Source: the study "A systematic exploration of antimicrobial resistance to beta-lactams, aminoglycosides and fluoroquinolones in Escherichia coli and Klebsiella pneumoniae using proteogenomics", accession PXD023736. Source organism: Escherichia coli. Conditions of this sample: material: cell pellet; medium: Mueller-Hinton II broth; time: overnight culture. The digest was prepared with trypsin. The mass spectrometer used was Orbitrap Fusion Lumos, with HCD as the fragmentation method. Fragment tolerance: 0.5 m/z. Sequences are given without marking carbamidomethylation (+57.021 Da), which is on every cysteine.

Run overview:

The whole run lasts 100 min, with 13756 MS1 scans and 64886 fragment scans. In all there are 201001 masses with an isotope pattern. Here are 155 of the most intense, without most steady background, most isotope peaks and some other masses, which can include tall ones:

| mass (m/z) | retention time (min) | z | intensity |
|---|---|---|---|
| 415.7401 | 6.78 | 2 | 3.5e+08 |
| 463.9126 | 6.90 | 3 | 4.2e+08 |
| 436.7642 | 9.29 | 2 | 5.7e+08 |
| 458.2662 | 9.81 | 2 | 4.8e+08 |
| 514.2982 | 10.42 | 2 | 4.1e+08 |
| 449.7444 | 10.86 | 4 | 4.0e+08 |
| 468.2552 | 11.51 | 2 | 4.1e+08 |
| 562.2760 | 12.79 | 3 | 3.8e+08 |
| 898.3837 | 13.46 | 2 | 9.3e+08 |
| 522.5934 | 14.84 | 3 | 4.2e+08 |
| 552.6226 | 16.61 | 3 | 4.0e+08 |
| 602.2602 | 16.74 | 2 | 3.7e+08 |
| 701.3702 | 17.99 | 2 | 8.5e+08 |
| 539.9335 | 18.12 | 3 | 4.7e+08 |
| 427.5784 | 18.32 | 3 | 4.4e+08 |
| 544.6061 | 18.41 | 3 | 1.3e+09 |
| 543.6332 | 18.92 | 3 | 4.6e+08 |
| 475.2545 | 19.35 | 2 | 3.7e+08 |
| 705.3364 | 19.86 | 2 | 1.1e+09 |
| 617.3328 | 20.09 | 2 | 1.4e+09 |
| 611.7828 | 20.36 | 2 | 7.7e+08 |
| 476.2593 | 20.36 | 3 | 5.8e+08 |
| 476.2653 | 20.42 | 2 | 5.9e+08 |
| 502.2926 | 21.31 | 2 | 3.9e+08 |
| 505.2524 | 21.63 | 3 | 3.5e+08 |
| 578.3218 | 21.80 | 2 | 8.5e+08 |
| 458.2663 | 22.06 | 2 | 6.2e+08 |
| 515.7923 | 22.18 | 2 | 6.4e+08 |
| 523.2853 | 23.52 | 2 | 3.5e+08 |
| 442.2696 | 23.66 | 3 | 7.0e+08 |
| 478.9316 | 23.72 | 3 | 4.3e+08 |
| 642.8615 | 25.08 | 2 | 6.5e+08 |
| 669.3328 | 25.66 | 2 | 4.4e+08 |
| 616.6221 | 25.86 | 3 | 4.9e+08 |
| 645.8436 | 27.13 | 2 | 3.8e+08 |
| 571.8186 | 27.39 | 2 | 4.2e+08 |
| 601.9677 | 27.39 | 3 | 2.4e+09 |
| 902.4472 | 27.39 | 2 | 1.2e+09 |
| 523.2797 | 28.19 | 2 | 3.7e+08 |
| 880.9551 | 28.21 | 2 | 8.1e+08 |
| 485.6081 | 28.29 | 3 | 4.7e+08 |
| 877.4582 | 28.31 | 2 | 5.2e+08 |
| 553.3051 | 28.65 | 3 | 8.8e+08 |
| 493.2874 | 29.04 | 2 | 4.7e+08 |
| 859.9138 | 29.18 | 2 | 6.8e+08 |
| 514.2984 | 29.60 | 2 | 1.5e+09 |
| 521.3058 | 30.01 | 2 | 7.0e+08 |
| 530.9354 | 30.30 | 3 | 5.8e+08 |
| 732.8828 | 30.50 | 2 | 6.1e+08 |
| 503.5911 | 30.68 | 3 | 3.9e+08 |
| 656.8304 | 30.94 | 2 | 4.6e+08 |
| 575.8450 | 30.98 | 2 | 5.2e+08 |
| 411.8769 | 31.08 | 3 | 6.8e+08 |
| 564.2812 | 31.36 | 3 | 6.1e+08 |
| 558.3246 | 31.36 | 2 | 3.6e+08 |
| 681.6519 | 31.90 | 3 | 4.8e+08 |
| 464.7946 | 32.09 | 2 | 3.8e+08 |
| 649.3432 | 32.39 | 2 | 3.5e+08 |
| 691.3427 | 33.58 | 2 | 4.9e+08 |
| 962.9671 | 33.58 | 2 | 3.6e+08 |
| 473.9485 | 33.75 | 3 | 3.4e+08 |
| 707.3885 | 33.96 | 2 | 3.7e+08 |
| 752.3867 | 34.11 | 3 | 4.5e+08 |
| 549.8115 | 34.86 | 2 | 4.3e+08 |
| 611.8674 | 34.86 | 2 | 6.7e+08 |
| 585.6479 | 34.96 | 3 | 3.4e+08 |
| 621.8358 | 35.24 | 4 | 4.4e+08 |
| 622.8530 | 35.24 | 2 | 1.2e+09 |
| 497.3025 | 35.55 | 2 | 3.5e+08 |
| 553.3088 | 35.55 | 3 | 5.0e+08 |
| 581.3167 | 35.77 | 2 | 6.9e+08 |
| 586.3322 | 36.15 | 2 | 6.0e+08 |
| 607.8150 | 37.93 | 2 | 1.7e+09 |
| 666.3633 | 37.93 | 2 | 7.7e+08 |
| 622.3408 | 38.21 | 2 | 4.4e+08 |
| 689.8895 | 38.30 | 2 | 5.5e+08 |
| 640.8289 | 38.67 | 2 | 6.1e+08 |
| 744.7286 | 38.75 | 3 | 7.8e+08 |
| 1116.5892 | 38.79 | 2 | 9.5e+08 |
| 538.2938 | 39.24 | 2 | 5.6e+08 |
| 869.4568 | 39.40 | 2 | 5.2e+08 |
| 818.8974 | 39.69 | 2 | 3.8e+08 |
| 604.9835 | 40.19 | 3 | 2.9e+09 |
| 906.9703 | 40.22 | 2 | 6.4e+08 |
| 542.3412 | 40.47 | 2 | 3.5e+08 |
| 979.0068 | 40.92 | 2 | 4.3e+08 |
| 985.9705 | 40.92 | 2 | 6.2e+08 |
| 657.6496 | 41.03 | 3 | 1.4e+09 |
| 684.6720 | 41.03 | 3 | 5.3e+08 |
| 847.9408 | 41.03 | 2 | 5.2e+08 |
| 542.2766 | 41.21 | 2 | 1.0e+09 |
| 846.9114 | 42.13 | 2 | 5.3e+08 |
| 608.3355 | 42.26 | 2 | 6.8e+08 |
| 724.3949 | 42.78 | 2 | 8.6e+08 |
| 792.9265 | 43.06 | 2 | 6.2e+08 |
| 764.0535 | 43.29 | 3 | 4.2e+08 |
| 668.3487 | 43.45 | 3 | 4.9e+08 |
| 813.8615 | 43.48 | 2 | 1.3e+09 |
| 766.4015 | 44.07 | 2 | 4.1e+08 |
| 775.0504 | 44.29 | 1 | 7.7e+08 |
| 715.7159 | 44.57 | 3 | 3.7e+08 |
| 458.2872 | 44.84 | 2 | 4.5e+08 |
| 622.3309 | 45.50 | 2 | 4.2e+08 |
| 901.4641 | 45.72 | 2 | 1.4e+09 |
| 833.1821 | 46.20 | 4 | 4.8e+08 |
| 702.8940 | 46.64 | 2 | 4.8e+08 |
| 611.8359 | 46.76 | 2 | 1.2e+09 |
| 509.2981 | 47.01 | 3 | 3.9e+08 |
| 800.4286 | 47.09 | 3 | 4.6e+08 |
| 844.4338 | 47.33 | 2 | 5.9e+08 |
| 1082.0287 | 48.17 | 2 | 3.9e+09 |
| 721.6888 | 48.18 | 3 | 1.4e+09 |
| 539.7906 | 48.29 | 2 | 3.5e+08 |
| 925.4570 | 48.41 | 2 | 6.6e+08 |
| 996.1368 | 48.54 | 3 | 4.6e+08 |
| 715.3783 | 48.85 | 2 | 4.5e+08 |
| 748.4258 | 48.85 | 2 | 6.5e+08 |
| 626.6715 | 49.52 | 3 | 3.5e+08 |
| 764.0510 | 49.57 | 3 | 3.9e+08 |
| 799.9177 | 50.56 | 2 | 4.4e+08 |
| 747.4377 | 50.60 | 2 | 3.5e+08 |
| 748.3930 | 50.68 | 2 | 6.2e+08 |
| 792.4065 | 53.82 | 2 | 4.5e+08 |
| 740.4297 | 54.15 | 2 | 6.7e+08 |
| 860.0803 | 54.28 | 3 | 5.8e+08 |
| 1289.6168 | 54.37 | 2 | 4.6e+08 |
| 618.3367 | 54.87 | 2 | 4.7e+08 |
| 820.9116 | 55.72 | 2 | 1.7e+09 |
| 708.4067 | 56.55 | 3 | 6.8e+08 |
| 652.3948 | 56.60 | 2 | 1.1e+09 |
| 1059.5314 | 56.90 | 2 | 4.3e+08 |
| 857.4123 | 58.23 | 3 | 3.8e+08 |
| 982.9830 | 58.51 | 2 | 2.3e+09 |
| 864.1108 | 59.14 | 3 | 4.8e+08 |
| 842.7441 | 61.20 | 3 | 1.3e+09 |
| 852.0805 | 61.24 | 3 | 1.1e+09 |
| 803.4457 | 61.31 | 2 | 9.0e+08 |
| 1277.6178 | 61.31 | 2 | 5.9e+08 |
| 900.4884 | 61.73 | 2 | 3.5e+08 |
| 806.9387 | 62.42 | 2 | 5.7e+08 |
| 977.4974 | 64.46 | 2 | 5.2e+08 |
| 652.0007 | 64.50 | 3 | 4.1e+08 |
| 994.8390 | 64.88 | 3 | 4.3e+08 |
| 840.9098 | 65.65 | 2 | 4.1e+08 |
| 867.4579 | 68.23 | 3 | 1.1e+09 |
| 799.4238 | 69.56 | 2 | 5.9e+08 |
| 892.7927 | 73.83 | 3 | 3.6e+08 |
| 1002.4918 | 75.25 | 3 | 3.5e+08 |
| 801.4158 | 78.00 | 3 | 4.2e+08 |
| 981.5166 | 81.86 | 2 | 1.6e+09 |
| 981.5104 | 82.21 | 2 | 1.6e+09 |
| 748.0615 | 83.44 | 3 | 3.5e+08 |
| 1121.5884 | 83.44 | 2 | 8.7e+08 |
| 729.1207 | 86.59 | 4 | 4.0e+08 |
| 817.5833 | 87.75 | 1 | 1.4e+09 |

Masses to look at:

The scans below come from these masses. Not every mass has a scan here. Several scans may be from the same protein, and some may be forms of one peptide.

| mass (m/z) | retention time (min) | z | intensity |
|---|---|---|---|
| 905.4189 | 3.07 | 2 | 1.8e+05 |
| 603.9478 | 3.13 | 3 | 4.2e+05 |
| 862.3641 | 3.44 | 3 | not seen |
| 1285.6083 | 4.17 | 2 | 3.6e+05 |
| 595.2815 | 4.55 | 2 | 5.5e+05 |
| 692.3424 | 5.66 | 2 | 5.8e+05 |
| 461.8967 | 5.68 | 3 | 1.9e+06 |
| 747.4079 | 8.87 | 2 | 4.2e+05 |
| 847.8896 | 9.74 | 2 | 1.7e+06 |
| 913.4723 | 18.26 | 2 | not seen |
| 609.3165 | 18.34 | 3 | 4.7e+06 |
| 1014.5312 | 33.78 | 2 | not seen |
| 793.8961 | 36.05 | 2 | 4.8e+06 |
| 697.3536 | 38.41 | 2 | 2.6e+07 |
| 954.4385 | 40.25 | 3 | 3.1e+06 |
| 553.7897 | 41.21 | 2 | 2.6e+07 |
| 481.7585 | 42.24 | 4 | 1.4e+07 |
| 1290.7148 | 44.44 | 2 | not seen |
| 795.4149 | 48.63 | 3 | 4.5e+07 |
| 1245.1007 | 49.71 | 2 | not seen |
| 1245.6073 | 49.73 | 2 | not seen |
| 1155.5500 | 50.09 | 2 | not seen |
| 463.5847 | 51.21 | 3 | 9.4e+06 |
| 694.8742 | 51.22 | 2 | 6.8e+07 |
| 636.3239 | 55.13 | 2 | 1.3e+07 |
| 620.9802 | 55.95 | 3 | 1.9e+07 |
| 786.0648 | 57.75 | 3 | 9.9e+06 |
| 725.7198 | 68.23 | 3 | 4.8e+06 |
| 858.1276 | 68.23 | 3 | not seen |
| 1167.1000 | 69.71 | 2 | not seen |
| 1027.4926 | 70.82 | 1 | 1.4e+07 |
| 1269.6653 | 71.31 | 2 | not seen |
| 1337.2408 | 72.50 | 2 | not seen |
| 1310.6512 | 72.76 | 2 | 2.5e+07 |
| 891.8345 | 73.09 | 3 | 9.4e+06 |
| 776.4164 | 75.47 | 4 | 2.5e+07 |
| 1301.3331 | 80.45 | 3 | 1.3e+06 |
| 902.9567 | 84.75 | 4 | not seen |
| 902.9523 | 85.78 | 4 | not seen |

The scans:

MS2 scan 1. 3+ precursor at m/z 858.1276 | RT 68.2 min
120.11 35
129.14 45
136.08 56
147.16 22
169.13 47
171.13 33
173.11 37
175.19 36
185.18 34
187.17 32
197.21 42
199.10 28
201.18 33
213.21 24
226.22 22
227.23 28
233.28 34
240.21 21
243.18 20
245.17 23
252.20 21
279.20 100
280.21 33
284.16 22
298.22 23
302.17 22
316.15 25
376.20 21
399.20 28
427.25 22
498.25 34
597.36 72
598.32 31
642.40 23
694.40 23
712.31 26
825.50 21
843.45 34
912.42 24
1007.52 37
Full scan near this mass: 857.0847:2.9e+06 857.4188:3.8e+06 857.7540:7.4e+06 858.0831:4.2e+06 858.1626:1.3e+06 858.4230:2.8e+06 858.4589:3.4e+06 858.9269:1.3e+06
Candidate sequences: no reliable match

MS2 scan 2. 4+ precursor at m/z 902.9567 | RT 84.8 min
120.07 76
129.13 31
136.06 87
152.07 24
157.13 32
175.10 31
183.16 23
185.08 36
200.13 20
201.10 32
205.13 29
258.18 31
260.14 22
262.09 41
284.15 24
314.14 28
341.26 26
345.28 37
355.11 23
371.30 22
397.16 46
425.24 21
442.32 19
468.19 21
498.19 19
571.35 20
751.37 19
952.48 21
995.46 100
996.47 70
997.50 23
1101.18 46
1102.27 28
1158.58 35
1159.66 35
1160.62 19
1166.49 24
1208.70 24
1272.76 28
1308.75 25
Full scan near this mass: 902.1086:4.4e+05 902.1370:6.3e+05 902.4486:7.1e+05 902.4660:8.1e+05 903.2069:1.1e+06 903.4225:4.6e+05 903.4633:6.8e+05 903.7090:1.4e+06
Candidate sequences:
  FGGYAQSGLLAEITPDKAFQDKLYPFTW[+3.9949]DAVR 0.40
  another sequence or form 0.60
Assignments: {"120.07": "imm F", "136.06": "imm Y", "157.13": "y1-H2O", "175.10": "y1", "205.13": "b2", "262.09": "b3", "345.28": "y3", "397.16": "a4", "425.24": "b4", "442.32": "y4-H2O", "468.19": "a5", "498.19": "y8 2+ or b10 2+", "751.37": "y6", "995.46": "y8", "996.47": "y8 13C", "1101.18": "y18 2+", "1158.58": "y9", "1166.49": "a12", "1272.76": "y21 2+"}

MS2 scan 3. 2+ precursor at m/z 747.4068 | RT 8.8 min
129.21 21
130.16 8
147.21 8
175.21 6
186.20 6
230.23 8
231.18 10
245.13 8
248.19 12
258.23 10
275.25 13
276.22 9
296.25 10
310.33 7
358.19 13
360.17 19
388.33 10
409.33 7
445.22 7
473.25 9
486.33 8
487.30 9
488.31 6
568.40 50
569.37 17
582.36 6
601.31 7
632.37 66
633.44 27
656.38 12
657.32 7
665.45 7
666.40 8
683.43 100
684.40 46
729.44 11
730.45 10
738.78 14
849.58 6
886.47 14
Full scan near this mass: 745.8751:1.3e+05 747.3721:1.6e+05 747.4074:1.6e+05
Candidate sequences: none found

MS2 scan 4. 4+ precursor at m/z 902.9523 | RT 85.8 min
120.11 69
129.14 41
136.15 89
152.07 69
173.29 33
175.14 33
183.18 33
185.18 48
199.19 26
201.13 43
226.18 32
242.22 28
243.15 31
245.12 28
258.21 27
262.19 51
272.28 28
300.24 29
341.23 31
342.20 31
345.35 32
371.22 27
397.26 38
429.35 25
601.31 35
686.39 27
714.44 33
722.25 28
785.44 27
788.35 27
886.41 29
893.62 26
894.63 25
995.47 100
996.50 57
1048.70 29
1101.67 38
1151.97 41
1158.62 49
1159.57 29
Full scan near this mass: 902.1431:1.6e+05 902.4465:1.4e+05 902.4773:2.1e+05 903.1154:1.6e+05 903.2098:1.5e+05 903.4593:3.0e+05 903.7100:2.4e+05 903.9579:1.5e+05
Candidate sequences:
  FGGYAQSGLLAEITPDKAFQDKLYPFTW[+3.9949]DAVR 0.35
  LEGVQTQDGYDEM[+15.9949]VKVLAGVWSQEAASIAQEIK 0.10
  another sequence or form 0.55
Another sequence also explains some of the peaks.
Assignments for the leading candidate: {"120.11": "imm F", "136.15": "imm Y", "173.29": "y3 2+", "175.14": "y1", "245.12": "b3-NH3", "262.19": "b3", "345.35": "y3", "995.47": "y8", "996.50": "y8 13C", "1151.97": "y19 2+", "1158.62": "y9", "1159.57": "y9 13C"}

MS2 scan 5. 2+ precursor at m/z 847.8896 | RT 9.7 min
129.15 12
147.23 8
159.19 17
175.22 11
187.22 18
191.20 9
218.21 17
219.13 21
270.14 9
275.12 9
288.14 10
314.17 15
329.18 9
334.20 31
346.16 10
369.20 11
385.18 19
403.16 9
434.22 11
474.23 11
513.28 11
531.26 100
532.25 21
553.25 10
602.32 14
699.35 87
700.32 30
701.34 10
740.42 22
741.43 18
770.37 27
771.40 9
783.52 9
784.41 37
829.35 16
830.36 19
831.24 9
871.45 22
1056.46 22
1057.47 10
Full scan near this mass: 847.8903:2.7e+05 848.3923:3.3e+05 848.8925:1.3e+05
Candidate sequences:
  SVM[+15.9949]ASM[+15.9949]GQTAPAPSEAK 0.99
Assignments: {"129.15": "y1-H2O", "147.23": "y1", "159.19": "a2", "187.22": "b2", "218.21": "y2", "329.18": "y3-H2O", "334.20": "b3", "434.22": "y4", "474.23": "b5-H2O", "513.28": "y5-H2O", "531.26": "y5", "532.25": "y5 13C", "602.32": "y6", "699.35": "y7", "700.32": "y7 13C", "770.37": "y8", "771.40": "y8 13C", "871.45": "y9", "1056.46": "y11", "1057.47": "y11 13C"}

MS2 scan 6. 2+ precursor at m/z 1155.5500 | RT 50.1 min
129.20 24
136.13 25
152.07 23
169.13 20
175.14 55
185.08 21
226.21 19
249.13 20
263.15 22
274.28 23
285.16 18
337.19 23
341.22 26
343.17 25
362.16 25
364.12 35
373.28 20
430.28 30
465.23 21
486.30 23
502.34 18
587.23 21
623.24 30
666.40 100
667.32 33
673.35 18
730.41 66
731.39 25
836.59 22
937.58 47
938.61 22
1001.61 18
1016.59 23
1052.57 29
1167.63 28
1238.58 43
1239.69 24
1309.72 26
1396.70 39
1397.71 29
Candidate sequences:
  ASTTM[+15.9949]DVQSAADDTGLPM[+15.9949]LVVR 0.90
Assignments: {"175.14": "y1", "274.28": "y2", "343.17": "b4-H2O", "373.28": "y3", "486.30": "y4", "623.24": "b6", "730.41": "y6", "731.39": "y6 13C", "937.58": "b9", "938.61": "b9 13C", "1001.61": "y9", "1309.72": "b13"}

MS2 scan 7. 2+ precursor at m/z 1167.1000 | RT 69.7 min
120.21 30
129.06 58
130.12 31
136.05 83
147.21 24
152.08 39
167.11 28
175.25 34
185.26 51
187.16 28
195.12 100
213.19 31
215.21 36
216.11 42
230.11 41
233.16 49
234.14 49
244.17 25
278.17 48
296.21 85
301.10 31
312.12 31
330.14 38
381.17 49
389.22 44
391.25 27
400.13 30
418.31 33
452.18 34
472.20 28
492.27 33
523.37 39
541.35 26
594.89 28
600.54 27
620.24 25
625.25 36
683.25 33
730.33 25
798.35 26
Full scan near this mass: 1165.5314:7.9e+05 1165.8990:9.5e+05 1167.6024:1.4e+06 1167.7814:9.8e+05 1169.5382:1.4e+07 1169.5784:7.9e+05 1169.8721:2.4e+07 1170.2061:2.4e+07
Candidate sequences:
  GHTLTQSQNDALVAVFQAAFSK 0.90
Assignments: {"120.21": "imm F", "129.06": "y1-H2O", "147.21": "y1", "167.11": "a2", "195.12": "b2", "234.14": "y2", "278.17": "b3-H2O", "296.21": "b3", "381.17": "y3", "391.25": "b4-H2O", "452.18": "y4", "492.27": "b5-H2O", "523.37": "y5", "620.24": "b6-H2O", "798.35": "y7"}

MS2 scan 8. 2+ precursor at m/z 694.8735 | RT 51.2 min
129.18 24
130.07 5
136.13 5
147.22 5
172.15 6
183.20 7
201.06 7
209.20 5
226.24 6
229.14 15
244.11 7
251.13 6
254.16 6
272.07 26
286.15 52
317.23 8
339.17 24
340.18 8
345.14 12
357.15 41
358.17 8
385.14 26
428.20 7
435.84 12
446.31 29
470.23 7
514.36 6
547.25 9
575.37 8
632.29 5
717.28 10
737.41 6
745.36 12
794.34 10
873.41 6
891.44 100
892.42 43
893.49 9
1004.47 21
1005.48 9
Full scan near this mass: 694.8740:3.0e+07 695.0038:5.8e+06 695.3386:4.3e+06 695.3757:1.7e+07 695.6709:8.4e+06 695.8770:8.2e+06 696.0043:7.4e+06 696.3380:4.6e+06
Candidate sequences:
  LDGVIPGW[+3.9949]TEGLK 0.90
Assignments: {"129.18": "y1-H2O", "147.22": "y1", "201.06": "a2", "229.14": "b2", "286.15": "b3", "317.23": "y3", "357.15": "a4", "385.14": "b4", "428.20": "y4-H2O", "446.31": "y4", "470.23": "a5", "547.25": "y5", "737.41": "y6", "794.34": "y7", "873.41": "y8-H2O", "891.44": "y8", "892.42": "y8 13C", "1004.47": "y9", "1005.48": "y9 13C"}

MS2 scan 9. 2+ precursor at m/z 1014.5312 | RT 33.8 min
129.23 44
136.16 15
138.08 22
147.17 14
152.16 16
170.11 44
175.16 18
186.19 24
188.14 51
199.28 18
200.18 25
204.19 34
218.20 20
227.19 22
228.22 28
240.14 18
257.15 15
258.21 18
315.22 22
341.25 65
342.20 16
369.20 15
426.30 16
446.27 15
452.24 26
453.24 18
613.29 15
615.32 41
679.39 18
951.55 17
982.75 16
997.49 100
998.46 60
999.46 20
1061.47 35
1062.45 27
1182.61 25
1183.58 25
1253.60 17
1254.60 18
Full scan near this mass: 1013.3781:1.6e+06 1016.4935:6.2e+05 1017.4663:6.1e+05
Candidate sequences:
  LLNLEQAGKPVADAASM[+15.9949]QR 0.90
Assignments: {"175.16": "y1", "199.28": "a2", "227.19": "b2", "341.25": "b3", "426.30": "a4", "679.39": "y6", "1061.47": "y10", "1062.45": "y10 13C"}

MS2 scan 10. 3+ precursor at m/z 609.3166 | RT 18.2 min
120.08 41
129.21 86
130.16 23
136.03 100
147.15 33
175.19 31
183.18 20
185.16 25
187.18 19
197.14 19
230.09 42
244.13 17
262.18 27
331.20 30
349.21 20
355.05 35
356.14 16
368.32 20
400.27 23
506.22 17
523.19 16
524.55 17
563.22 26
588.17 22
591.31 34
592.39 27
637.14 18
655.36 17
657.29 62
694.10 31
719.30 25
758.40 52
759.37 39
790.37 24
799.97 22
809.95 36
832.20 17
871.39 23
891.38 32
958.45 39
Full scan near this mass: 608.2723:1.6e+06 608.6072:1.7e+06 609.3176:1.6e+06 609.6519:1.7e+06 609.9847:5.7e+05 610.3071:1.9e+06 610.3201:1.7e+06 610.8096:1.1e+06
Candidate sequences:
  YM[+15.9949]ENSLKEQEKLGIK 0.99
Assignments: {"129.21": "y1-H2O", "136.03": "imm Y", "147.15": "y1", "506.22": "b8 2+ or y13 3+", "523.19": "b13 3+", "637.14": "y11 2+", "694.10": "y12 2+", "758.40": "y13 2+", "832.20": "y14 2+"}

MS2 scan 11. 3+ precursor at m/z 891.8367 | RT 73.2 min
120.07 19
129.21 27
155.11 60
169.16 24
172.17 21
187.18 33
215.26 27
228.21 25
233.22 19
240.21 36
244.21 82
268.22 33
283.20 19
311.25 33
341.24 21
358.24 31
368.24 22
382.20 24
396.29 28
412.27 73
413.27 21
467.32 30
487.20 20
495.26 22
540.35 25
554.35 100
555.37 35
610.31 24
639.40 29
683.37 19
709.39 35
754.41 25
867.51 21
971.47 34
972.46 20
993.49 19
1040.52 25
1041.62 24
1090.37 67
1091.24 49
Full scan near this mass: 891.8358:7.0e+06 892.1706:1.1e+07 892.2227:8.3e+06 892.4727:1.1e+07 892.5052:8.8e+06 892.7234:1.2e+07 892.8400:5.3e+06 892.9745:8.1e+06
Candidate sequences:
  AGVPGIPPNSTLVFDVELLDVKPAPK 0.99
Assignments: {"120.07": "imm F", "129.21": "b2 or y1-H2O", "228.21": "b3", "244.21": "y2", "382.20": "b5", "412.27": "y4", "413.27": "y4 13C", "467.32": "a6", "495.26": "b6", "540.35": "y5", "639.40": "y6", "754.41": "y7", "867.51": "y8", "993.49": "y18 2+", "1090.37": "y20 2+"}

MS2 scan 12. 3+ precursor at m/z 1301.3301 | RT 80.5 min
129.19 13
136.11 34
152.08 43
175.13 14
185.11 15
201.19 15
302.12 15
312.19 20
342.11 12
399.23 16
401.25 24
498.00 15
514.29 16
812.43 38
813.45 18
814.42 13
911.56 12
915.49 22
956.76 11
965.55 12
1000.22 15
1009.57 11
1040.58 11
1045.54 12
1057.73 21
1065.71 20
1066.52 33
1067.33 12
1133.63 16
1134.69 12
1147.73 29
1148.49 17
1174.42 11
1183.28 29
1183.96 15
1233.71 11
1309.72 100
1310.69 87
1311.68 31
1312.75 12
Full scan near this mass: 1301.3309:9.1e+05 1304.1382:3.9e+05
Candidate sequences: none found

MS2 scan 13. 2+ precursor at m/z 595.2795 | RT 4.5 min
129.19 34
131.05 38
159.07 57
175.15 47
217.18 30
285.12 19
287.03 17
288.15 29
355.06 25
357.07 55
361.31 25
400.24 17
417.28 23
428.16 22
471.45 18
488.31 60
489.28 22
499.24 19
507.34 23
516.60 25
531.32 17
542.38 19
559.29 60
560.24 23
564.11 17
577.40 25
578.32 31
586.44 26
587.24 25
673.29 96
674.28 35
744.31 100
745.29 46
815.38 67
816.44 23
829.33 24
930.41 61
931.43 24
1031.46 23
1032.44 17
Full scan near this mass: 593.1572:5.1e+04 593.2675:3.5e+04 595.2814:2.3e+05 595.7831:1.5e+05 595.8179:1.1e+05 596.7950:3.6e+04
Candidate sequences:
  SATDAANAAQNR 0.99
Assignments: {"131.05": "a2", "159.07": "b2", "175.15": "y1", "357.07": "b4-H2O", "400.24": "y3-NH3", "417.28": "y3", "428.16": "b5-H2O", "488.31": "y4", "489.28": "y4 13C", "499.24": "b6-H2O", "507.34": "y10-H2O 2+", "559.29": "y5", "560.24": "y5 13C", "586.44": "parent-H2O 2+", "673.29": "y6", "674.28": "y6 13C", "744.31": "y7", "745.29": "y7 13C", "815.38": "y8", "816.44": "y8 13C", "930.41": "y9", "931.43": "y9 13C", "1031.46": "y10", "1032.44": "y10 13C"}

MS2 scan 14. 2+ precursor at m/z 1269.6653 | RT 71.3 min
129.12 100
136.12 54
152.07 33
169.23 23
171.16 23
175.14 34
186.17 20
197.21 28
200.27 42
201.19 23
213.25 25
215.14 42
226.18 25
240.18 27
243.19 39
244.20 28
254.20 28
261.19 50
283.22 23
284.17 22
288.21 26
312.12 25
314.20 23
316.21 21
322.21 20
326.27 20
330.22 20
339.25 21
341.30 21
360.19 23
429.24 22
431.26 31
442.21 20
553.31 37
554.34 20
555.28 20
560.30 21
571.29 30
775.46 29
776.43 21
Candidate sequences:
  ELAKEFLENYLLTDEGLEAVNK 0.90
Assignments: {"129.12": "y1-H2O", "136.12": "imm Y", "215.14": "a2", "243.19": "b2", "261.19": "y2", "314.20": "b3", "360.19": "y3", "431.26": "y4", "442.21": "b4", "553.31": "b5-H2O", "560.30": "y5", "571.29": "b5"}

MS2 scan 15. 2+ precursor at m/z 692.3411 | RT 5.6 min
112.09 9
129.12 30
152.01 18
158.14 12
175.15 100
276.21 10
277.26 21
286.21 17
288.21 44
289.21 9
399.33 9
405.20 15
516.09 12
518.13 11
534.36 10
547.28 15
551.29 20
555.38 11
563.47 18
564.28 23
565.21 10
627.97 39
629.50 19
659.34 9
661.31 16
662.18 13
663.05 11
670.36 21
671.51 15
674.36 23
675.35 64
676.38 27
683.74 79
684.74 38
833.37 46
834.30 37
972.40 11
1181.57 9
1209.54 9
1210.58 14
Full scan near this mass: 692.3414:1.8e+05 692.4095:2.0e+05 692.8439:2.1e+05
Candidate sequences:
  EQHRPATPYER 0.99
Assignments: {"158.14": "y1-NH3", "175.15": "y1", "286.21": "y2-H2O", "534.36": "b4-NH3", "547.28": "y4-NH3", "551.29": "b4", "564.28": "y4", "565.21": "y4 13C", "627.97": "y10 2+", "683.74": "parent-H2O 2+", "833.37": "y7", "1181.57": "a10", "1209.54": "b10"}

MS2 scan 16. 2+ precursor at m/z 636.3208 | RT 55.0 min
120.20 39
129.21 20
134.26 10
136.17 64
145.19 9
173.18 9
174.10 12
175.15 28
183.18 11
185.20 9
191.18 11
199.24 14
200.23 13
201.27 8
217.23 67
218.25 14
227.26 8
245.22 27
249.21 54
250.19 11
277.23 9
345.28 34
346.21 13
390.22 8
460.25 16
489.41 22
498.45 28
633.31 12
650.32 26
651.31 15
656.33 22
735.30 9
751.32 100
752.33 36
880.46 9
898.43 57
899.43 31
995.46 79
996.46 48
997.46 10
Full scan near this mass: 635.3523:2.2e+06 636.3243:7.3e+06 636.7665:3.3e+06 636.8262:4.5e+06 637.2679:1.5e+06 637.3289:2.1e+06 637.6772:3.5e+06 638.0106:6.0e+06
Candidate sequences:
  LYPFTW[+3.9949]DAVR 0.90
Assignments: {"120.20": "imm F", "136.17": "imm Y", "175.15": "y1", "249.21": "a2", "277.23": "b2", "345.28": "y3", "460.25": "y4", "489.41": "y8-H2O 2+", "498.45": "y8 2+", "633.31": "y5-NH3", "650.32": "y5", "751.32": "y6", "752.33": "y6 13C", "880.46": "y7-H2O", "898.43": "y7", "899.43": "y7 13C", "995.46": "y8", "996.46": "y8 13C"}

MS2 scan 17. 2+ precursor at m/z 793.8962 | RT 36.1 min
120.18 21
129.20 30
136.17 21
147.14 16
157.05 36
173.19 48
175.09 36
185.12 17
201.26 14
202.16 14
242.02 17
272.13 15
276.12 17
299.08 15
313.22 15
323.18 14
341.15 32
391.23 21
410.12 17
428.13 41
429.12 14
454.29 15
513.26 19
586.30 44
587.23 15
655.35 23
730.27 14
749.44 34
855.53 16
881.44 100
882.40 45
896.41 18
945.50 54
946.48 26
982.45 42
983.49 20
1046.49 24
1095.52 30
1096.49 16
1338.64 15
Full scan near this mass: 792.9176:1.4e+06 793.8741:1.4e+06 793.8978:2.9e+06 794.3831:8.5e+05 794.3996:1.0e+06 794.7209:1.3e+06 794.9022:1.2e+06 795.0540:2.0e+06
Candidate sequences:
  SPGGEITPEGLM[+15.9949]AVGR 0.90
Assignments: {"157.05": "a2", "175.09": "y1", "185.12": "b2", "242.02": "b3", "299.08": "b4", "313.22": "y3-H2O", "410.12": "b5-H2O", "428.13": "b5", "429.12": "b5 13C", "513.26": "a6", "945.50": "y9", "946.48": "y9 13C", "1046.49": "y10"}

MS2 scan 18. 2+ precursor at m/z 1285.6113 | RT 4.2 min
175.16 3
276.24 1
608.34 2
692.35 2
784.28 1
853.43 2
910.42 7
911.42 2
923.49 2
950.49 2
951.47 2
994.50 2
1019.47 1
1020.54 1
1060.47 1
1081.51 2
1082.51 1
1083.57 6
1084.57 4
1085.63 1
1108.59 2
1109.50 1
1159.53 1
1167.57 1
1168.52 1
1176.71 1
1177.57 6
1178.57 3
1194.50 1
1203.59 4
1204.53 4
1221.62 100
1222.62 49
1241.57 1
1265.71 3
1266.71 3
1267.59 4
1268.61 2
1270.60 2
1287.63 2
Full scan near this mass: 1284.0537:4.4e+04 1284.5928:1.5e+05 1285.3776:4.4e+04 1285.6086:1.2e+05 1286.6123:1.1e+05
Candidate sequences: unidentified

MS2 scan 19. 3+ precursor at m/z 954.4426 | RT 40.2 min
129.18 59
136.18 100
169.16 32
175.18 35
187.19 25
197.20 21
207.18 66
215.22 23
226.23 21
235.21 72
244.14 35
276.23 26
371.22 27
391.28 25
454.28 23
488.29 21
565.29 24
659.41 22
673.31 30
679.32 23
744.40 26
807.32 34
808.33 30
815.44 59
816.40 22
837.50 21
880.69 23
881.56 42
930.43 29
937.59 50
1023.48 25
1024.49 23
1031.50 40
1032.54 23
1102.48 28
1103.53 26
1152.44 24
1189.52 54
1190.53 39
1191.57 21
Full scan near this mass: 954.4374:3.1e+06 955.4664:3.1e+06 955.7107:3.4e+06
Compared with scan 13, this peptide measures about 1671.76 Da heavier. Shared peaks include that scan's y1, y4, y6, y7, y8, y9 and y10.
Candidate sequences:
  YSTEM[+15.9949]M[+15.9949]NVISAGLDKSATDAANAAQNR 0.99
Assignments: {"136.18": "imm Y", "175.18": "y1", "488.29": "y4", "659.41": "y13 2+", "673.31": "y6", "744.40": "y7", "815.44": "y8", "816.40": "y8 13C", "880.69": "b16 2+ or y18 2+", "930.43": "y9", "937.59": "y19 2+", "1031.50": "y10", "1032.54": "y10 13C", "1102.48": "y11", "1152.44": "b22 2+", "1189.52": "y12", "1190.53": "y12 13C"}

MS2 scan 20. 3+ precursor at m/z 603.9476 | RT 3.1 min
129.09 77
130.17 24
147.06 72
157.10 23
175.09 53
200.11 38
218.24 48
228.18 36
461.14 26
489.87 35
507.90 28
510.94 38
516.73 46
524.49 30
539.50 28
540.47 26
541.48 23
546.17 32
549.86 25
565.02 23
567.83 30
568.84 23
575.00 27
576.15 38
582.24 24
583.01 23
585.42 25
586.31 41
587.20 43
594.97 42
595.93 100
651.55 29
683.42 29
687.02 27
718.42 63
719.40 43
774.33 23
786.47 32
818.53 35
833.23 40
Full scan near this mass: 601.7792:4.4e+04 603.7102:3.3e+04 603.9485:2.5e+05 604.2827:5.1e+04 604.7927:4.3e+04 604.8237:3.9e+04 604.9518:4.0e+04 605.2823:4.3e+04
Candidate sequences:
  SSAQAKM[+15.9949]EKDAADNEAK 0.99
Assignments: {"129.09": "y1-H2O", "147.06": "y1", "157.10": "b2-H2O", "175.09": "b2", "200.11": "y2-H2O", "218.24": "y2", "461.14": "y4", "546.17": "y10 2+ or y15 3+", "575.00": "y16 3+", "576.15": "y5", "582.24": "b11 2+", "683.42": "y12 2+", "718.42": "y7", "818.53": "y15 2+", "833.23": "y8"}

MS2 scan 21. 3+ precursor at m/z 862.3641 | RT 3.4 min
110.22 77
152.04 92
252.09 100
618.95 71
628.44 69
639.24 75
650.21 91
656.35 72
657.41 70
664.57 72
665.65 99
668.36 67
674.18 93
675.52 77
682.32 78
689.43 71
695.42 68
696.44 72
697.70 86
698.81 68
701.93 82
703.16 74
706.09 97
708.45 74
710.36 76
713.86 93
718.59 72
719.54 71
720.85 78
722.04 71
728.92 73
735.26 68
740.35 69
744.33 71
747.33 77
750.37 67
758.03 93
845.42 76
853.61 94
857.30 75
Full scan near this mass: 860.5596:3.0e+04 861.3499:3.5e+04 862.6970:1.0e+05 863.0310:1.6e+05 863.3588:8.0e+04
Candidate sequences:
  HNEANGEENRDGTNNNYSNNHGK 0.60
  another sequence or form 0.40
Assignments: {"110.22": "imm H", "252.09": "b2", "656.35": "y6", "674.18": "y18 3+"}

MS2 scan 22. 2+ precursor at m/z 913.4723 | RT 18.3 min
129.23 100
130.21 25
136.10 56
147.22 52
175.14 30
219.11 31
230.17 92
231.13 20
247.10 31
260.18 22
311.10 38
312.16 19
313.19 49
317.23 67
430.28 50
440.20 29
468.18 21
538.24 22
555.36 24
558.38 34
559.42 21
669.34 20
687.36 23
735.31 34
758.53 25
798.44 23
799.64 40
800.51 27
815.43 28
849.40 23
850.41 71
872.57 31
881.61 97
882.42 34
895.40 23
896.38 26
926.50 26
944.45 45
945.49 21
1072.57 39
Candidate sequences:
  YM[+15.9949]ENSLKEQEKLGIK 0.99
Assignments: {"147.22": "y1", "260.18": "y2", "311.10": "b2", "317.23": "y3", "430.28": "y4", "440.20": "b3", "558.38": "y5", "669.34": "y6-H2O", "687.36": "y6", "758.53": "y13 2+", "798.44": "y7-NH3", "815.43": "y7", "926.50": "y8-H2O", "944.45": "y8", "945.49": "y8 13C", "1072.57": "y9"}

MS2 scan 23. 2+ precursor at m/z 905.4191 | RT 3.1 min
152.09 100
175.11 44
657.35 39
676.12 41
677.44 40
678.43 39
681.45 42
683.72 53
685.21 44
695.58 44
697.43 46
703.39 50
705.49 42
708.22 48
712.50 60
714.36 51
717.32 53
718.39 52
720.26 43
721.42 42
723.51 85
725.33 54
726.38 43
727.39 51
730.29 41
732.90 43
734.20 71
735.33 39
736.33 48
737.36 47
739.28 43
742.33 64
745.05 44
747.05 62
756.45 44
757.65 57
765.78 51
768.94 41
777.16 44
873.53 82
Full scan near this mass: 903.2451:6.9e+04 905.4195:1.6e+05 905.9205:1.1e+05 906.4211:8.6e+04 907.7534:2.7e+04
Candidate sequences:
  SSAQAKM[+15.9949]EKDAADNEAK 0.90
Assignments: {"175.11": "b2", "720.26": "b7"}

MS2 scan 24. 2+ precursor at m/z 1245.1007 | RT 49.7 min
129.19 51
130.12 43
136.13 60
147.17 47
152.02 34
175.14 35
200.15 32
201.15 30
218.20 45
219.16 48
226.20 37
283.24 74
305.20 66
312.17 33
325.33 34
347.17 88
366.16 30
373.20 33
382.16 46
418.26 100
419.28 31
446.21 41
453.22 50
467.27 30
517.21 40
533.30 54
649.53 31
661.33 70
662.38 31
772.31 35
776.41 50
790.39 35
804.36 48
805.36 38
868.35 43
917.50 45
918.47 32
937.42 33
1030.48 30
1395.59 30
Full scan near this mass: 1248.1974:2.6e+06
Candidate sequences:
  M[+15.9949]AQVAVDHILGSENAFEGADLSAK 0.99
Assignments: {"129.19": "y1-H2O", "147.17": "y1", "200.15": "y2-H2O", "218.20": "y2", "219.16": "b2", "305.20": "y3", "347.17": "b3", "366.16": "b7 2+", "418.26": "y4", "419.28": "y4 13C", "446.21": "b4", "517.21": "b5", "533.30": "y5", "661.33": "y7", "662.38": "y7 13C", "790.39": "y8", "868.35": "b8", "937.42": "y9 or y18 2+", "1395.59": "y14"}

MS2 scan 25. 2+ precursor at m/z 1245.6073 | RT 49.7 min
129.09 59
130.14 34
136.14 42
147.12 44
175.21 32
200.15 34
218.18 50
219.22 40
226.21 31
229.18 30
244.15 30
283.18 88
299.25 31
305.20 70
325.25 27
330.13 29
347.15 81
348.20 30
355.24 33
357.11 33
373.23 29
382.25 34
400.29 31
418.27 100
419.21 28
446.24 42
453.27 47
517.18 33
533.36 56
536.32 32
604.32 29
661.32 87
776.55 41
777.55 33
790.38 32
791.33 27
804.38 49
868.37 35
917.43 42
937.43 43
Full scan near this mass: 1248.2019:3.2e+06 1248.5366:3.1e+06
Candidate sequences:
  M[+15.9949]AQVAVDHILGSENAFEGADLSAK as its M+1 isotope 0.98
Assignments: {"129.09": "y1-H2O", "147.12": "y1", "200.15": "y2-H2O", "218.18": "y2", "305.20": "y3", "330.13": "b3-NH3", "347.15": "b3", "418.27": "y4", "419.21": "y4 13C", "446.24": "b4", "517.18": "b5", "533.36": "y5", "604.32": "y6", "661.32": "y7", "790.38": "y8", "868.37": "b8", "937.43": "y9"}

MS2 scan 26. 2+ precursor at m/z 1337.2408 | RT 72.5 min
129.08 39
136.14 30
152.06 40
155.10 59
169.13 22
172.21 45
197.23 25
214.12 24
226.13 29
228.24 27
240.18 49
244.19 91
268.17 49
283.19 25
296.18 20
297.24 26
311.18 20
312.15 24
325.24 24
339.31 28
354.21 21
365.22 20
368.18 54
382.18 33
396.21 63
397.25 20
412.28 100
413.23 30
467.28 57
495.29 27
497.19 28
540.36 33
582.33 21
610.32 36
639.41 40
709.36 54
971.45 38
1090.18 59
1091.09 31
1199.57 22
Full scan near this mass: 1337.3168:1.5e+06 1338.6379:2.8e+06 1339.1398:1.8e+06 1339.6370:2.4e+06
The same neutral mass as scan 11, in a different charge state. Shared peaks include scan 11's b3, b5, b6, y2, y4, y5, y6 and y20 2+.
Candidate sequences:
  AGVPGIPPNSTLVFDVELLDVKPAPK 0.90
Assignments: {"129.08": "b2", "226.13": "y2-H2O", "228.24": "b3", "244.19": "y2", "297.24": "a4 or y3-H2O", "325.24": "b4", "354.21": "a5", "365.22": "b5-NH3", "382.18": "b5", "412.28": "y4", "413.23": "y4 13C", "467.28": "a6", "495.29": "b6", "540.36": "y5", "639.41": "y6", "1090.18": "y20 2+"}

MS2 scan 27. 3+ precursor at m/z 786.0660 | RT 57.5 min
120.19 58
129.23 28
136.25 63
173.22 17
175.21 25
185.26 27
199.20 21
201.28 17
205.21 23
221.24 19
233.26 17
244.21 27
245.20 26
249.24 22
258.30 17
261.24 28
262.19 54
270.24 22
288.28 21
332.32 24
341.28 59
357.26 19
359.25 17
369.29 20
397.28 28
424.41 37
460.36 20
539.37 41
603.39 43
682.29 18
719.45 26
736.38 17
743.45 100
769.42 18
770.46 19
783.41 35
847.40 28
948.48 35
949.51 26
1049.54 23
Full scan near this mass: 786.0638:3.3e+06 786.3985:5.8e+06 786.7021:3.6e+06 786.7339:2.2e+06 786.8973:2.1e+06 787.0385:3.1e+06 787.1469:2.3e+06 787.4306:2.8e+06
Candidate sequences:
  FGGYAQSGLLAEITPDKAFQDK 0.90
Assignments: {"120.19": "imm F", "129.23": "y1-H2O", "136.25": "imm Y", "205.21": "b2", "244.21": "y2-H2O or b3-H2O", "262.19": "y2 or b3", "397.28": "a4", "682.29": "y12 2+", "719.45": "y6-NH3", "736.38": "y6", "948.48": "y8", "949.51": "y8 13C", "1049.54": "y9"}

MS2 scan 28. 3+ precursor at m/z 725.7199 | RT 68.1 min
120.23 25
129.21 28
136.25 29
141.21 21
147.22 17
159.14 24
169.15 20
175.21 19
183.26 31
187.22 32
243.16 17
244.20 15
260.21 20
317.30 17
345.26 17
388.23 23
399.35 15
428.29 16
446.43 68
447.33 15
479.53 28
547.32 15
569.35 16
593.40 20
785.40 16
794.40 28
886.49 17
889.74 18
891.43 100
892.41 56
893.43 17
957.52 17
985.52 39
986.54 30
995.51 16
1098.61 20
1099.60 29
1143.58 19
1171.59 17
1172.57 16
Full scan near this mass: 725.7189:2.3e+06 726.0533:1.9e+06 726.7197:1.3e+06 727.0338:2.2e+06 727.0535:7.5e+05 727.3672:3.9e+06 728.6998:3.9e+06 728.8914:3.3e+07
Relative to scan 8, this peptide measures about 786.41 Da heavier. Shared peaks include that scan's y1, y3, y4, y5, y7 and y8. Moved by the same mass: that scan's b4 to 1171.59 (b11 here).
Candidate sequences:
  GEPLSFRLDGVIPGW[+3.9949]TEGLK 0.85
  another sequence or form 0.15
Assignments: {"120.23": "imm F", "129.21": "y1-H2O", "147.22": "y1", "159.14": "a2 or y3 2+", "169.15": "b2-H2O", "187.22": "b2", "260.21": "y2", "317.30": "y3", "428.29": "y4-H2O", "446.43": "y4", "447.33": "y4 13C", "547.32": "y5", "794.40": "y7", "891.43": "y8", "892.41": "y8 13C", "995.51": "y18 2+", "1171.59": "b11", "1172.57": "b11 13C"}

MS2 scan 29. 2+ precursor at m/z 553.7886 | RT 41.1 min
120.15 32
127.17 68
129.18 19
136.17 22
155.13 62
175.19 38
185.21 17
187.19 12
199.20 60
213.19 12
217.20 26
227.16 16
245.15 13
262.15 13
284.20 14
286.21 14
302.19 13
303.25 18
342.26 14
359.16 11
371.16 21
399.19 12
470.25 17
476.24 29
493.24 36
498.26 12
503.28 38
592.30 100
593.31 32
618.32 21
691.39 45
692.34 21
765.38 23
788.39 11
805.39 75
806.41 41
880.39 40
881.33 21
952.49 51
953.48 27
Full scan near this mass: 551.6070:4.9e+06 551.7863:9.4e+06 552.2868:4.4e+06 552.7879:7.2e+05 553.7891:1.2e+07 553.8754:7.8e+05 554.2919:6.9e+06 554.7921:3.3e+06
Candidate sequences:
  GPFNVVW[+3.9949]QR 0.90
Assignments: {"120.15": "imm F", "127.17": "a2", "155.13": "b2", "175.19": "y1", "284.20": "b3-H2O", "286.21": "y2-NH3", "302.19": "b3", "303.25": "y2", "399.19": "b4-NH3", "476.24": "y3-NH3", "493.24": "y3", "498.26": "b5-NH3", "592.30": "y4", "593.31": "y4 13C", "691.39": "y5", "692.34": "y5 13C", "788.39": "y6-NH3", "805.39": "y6", "806.41": "y6 13C", "952.49": "y7", "953.48": "y7 13C"}

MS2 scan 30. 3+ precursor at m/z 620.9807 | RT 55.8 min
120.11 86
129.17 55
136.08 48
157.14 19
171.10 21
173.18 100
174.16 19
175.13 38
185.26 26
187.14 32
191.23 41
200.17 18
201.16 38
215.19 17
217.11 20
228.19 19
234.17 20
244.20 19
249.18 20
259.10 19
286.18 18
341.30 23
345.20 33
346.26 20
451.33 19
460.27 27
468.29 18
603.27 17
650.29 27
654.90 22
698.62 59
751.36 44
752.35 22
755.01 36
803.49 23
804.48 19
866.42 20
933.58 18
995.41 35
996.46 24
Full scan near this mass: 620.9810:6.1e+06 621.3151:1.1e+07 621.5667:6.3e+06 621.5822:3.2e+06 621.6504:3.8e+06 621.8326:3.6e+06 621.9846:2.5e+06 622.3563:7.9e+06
Candidate sequences:
  AFQDKLYPFTW[+3.9949]DAVR 0.40
  another sequence or form 0.60
Assignments: {"120.11": "imm F", "136.08": "imm Y", "157.14": "y1-H2O", "173.18": "y3 2+", "175.13": "y1", "191.23": "a2", "201.16": "b2-H2O", "345.20": "y3", "460.27": "y4", "650.29": "y5", "751.36": "y6", "752.35": "y6 13C", "866.42": "b7", "995.41": "y8", "996.46": "y8 13C"}

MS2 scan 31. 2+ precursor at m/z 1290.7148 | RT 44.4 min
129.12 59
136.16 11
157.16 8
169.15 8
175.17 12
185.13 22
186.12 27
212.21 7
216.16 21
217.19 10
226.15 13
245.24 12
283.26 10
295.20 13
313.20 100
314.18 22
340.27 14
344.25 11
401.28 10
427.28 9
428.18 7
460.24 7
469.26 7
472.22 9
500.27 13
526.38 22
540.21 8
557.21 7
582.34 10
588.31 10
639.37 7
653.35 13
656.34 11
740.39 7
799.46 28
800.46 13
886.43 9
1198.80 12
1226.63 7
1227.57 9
Candidate sequences:
  GQPSKPFVGVLSAGINAASPNKELAK 0.60
  another sequence or form 0.40
Assignments: {"129.12": "y1-H2O", "169.15": "b2-NH3", "186.12": "b2", "283.26": "b3", "313.20": "y3-H2O", "460.24": "y4", "588.31": "y5", "799.46": "y7", "800.46": "y7 13C", "886.43": "y8"}

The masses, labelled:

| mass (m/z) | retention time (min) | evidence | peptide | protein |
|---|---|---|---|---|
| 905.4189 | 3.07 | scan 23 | SSAQAKM[+15.9949]EKDAADNEAK | fkpA |
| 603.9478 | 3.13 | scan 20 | SSAQAKM[+15.9949]EKDAADNEAK | fkpA |
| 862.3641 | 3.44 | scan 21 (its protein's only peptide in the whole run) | HNEANGEENRDGTNNNYSNNHGK (uncertain) | glgX, if the peptide is right (rests on one peptide) |
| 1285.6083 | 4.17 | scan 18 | unlabelled | - |
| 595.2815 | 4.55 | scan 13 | SATDAANAAQNR | bamC |
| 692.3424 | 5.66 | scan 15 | EQHRPATPYER | nirB |
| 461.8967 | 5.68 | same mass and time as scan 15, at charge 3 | EQHRPATPYER | nirB |
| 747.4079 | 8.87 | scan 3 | unlabelled | - |
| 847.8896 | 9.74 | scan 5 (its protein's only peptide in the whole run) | SVM[+15.9949]ASM[+15.9949]GQTAPAPSEAK | eutC (rests on one peptide) |
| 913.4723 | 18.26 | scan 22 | YM[+15.9949]ENSLKEQEKLGIK | fkpA |
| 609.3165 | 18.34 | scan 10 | YM[+15.9949]ENSLKEQEKLGIK | fkpA |
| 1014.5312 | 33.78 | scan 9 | LLNLEQAGKPVADAASM[+15.9949]QR | bamC |
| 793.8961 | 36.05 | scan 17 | SPGGEITPEGLM[+15.9949]AVGR | nirB |
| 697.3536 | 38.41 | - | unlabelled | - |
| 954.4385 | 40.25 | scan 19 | YSTEM[+15.9949]M[+15.9949]NVISAGLDKSATDAANAAQNR | bamC |
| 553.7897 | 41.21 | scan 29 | GPFNVVW[+3.9949]QR | bamC |
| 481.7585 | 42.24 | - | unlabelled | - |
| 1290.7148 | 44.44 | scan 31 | GQPSKPFVGVLSAGINAASPNKELAK (uncertain) | malE, if the peptide is right |
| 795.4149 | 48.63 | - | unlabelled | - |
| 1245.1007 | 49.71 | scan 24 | M[+15.9949]AQVAVDHILGSENAFEGADLSAK | nirB |
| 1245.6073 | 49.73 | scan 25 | M[+15.9949]AQVAVDHILGSENAFEGADLSAK as its M+1 isotope | nirB |
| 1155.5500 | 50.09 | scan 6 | ASTTM[+15.9949]DVQSAADDTGLPM[+15.9949]LVVR | bamC |
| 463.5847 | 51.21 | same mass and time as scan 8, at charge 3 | LDGVIPGW[+3.9949]TEGLK | fkpA |
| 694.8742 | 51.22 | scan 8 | LDGVIPGW[+3.9949]TEGLK | fkpA |
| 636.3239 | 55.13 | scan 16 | LYPFTW[+3.9949]DAVR | malE |
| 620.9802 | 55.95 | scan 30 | AFQDKLYPFTW[+3.9949]DAVR (only a guess) | malE, if the peptide is right |
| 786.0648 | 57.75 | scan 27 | FGGYAQSGLLAEITPDKAFQDK | malE |
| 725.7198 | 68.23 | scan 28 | GEPLSFRLDGVIPGW[+3.9949]TEGLK | fkpA |
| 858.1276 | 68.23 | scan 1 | unlabelled | - |
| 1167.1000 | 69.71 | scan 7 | GHTLTQSQNDALVAVFQAAFSK | bamC |
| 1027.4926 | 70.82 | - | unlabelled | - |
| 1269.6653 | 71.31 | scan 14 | ELAKEFLENYLLTDEGLEAVNK | malE |
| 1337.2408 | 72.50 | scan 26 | AGVPGIPPNSTLVFDVELLDVKPAPK | fkpA |
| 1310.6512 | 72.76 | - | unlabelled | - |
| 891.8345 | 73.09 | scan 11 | AGVPGIPPNSTLVFDVELLDVKPAPK | fkpA |
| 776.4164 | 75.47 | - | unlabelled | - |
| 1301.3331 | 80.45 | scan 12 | unlabelled | - |
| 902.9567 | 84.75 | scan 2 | FGGYAQSGLLAEITPDKAFQDKLYPFTW[+3.9949]DAVR (only a guess) | malE, if the peptide is right |
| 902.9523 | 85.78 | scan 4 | FGGYAQSGLLAEITPDKAFQDKLYPFTW[+3.9949]DAVR (only a guess) | malE, if the peptide is right |

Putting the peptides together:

- Scans 6, 7, 9, 13, 19 and 29: 6 peptides of Outer membrane protein assembly factor BamC (bamC, P0A903). These scans cover residues 178-254 and 323-344 of its 344 residues.
- Scans 8, 10, 11, 20, 22, 23, 26 and 28: 5 peptides of FKBP-type peptidyl-prolyl cis-trans isomerase FkpA (fkpA, P65765). These scans cover residues 59-73, 111-127, 188-207 and 228-253 of its 270 residues.
- Scans 14, 16 and 27: 3 peptides of Maltose/maltodextrin-binding periplasmic protein (malE, P0AEY0). These scans cover residues 93-124 and 300-321 of its 396 residues. Scans 2, 4, 30 and 31 may belong here too.
- Scans 15, 17, 24 and 25: 3 peptides of Nitrite reductase (NADH) large subunit (nirB, P08201). These scans cover residues 299-322, 571-586 and 827-837 of its 847 residues.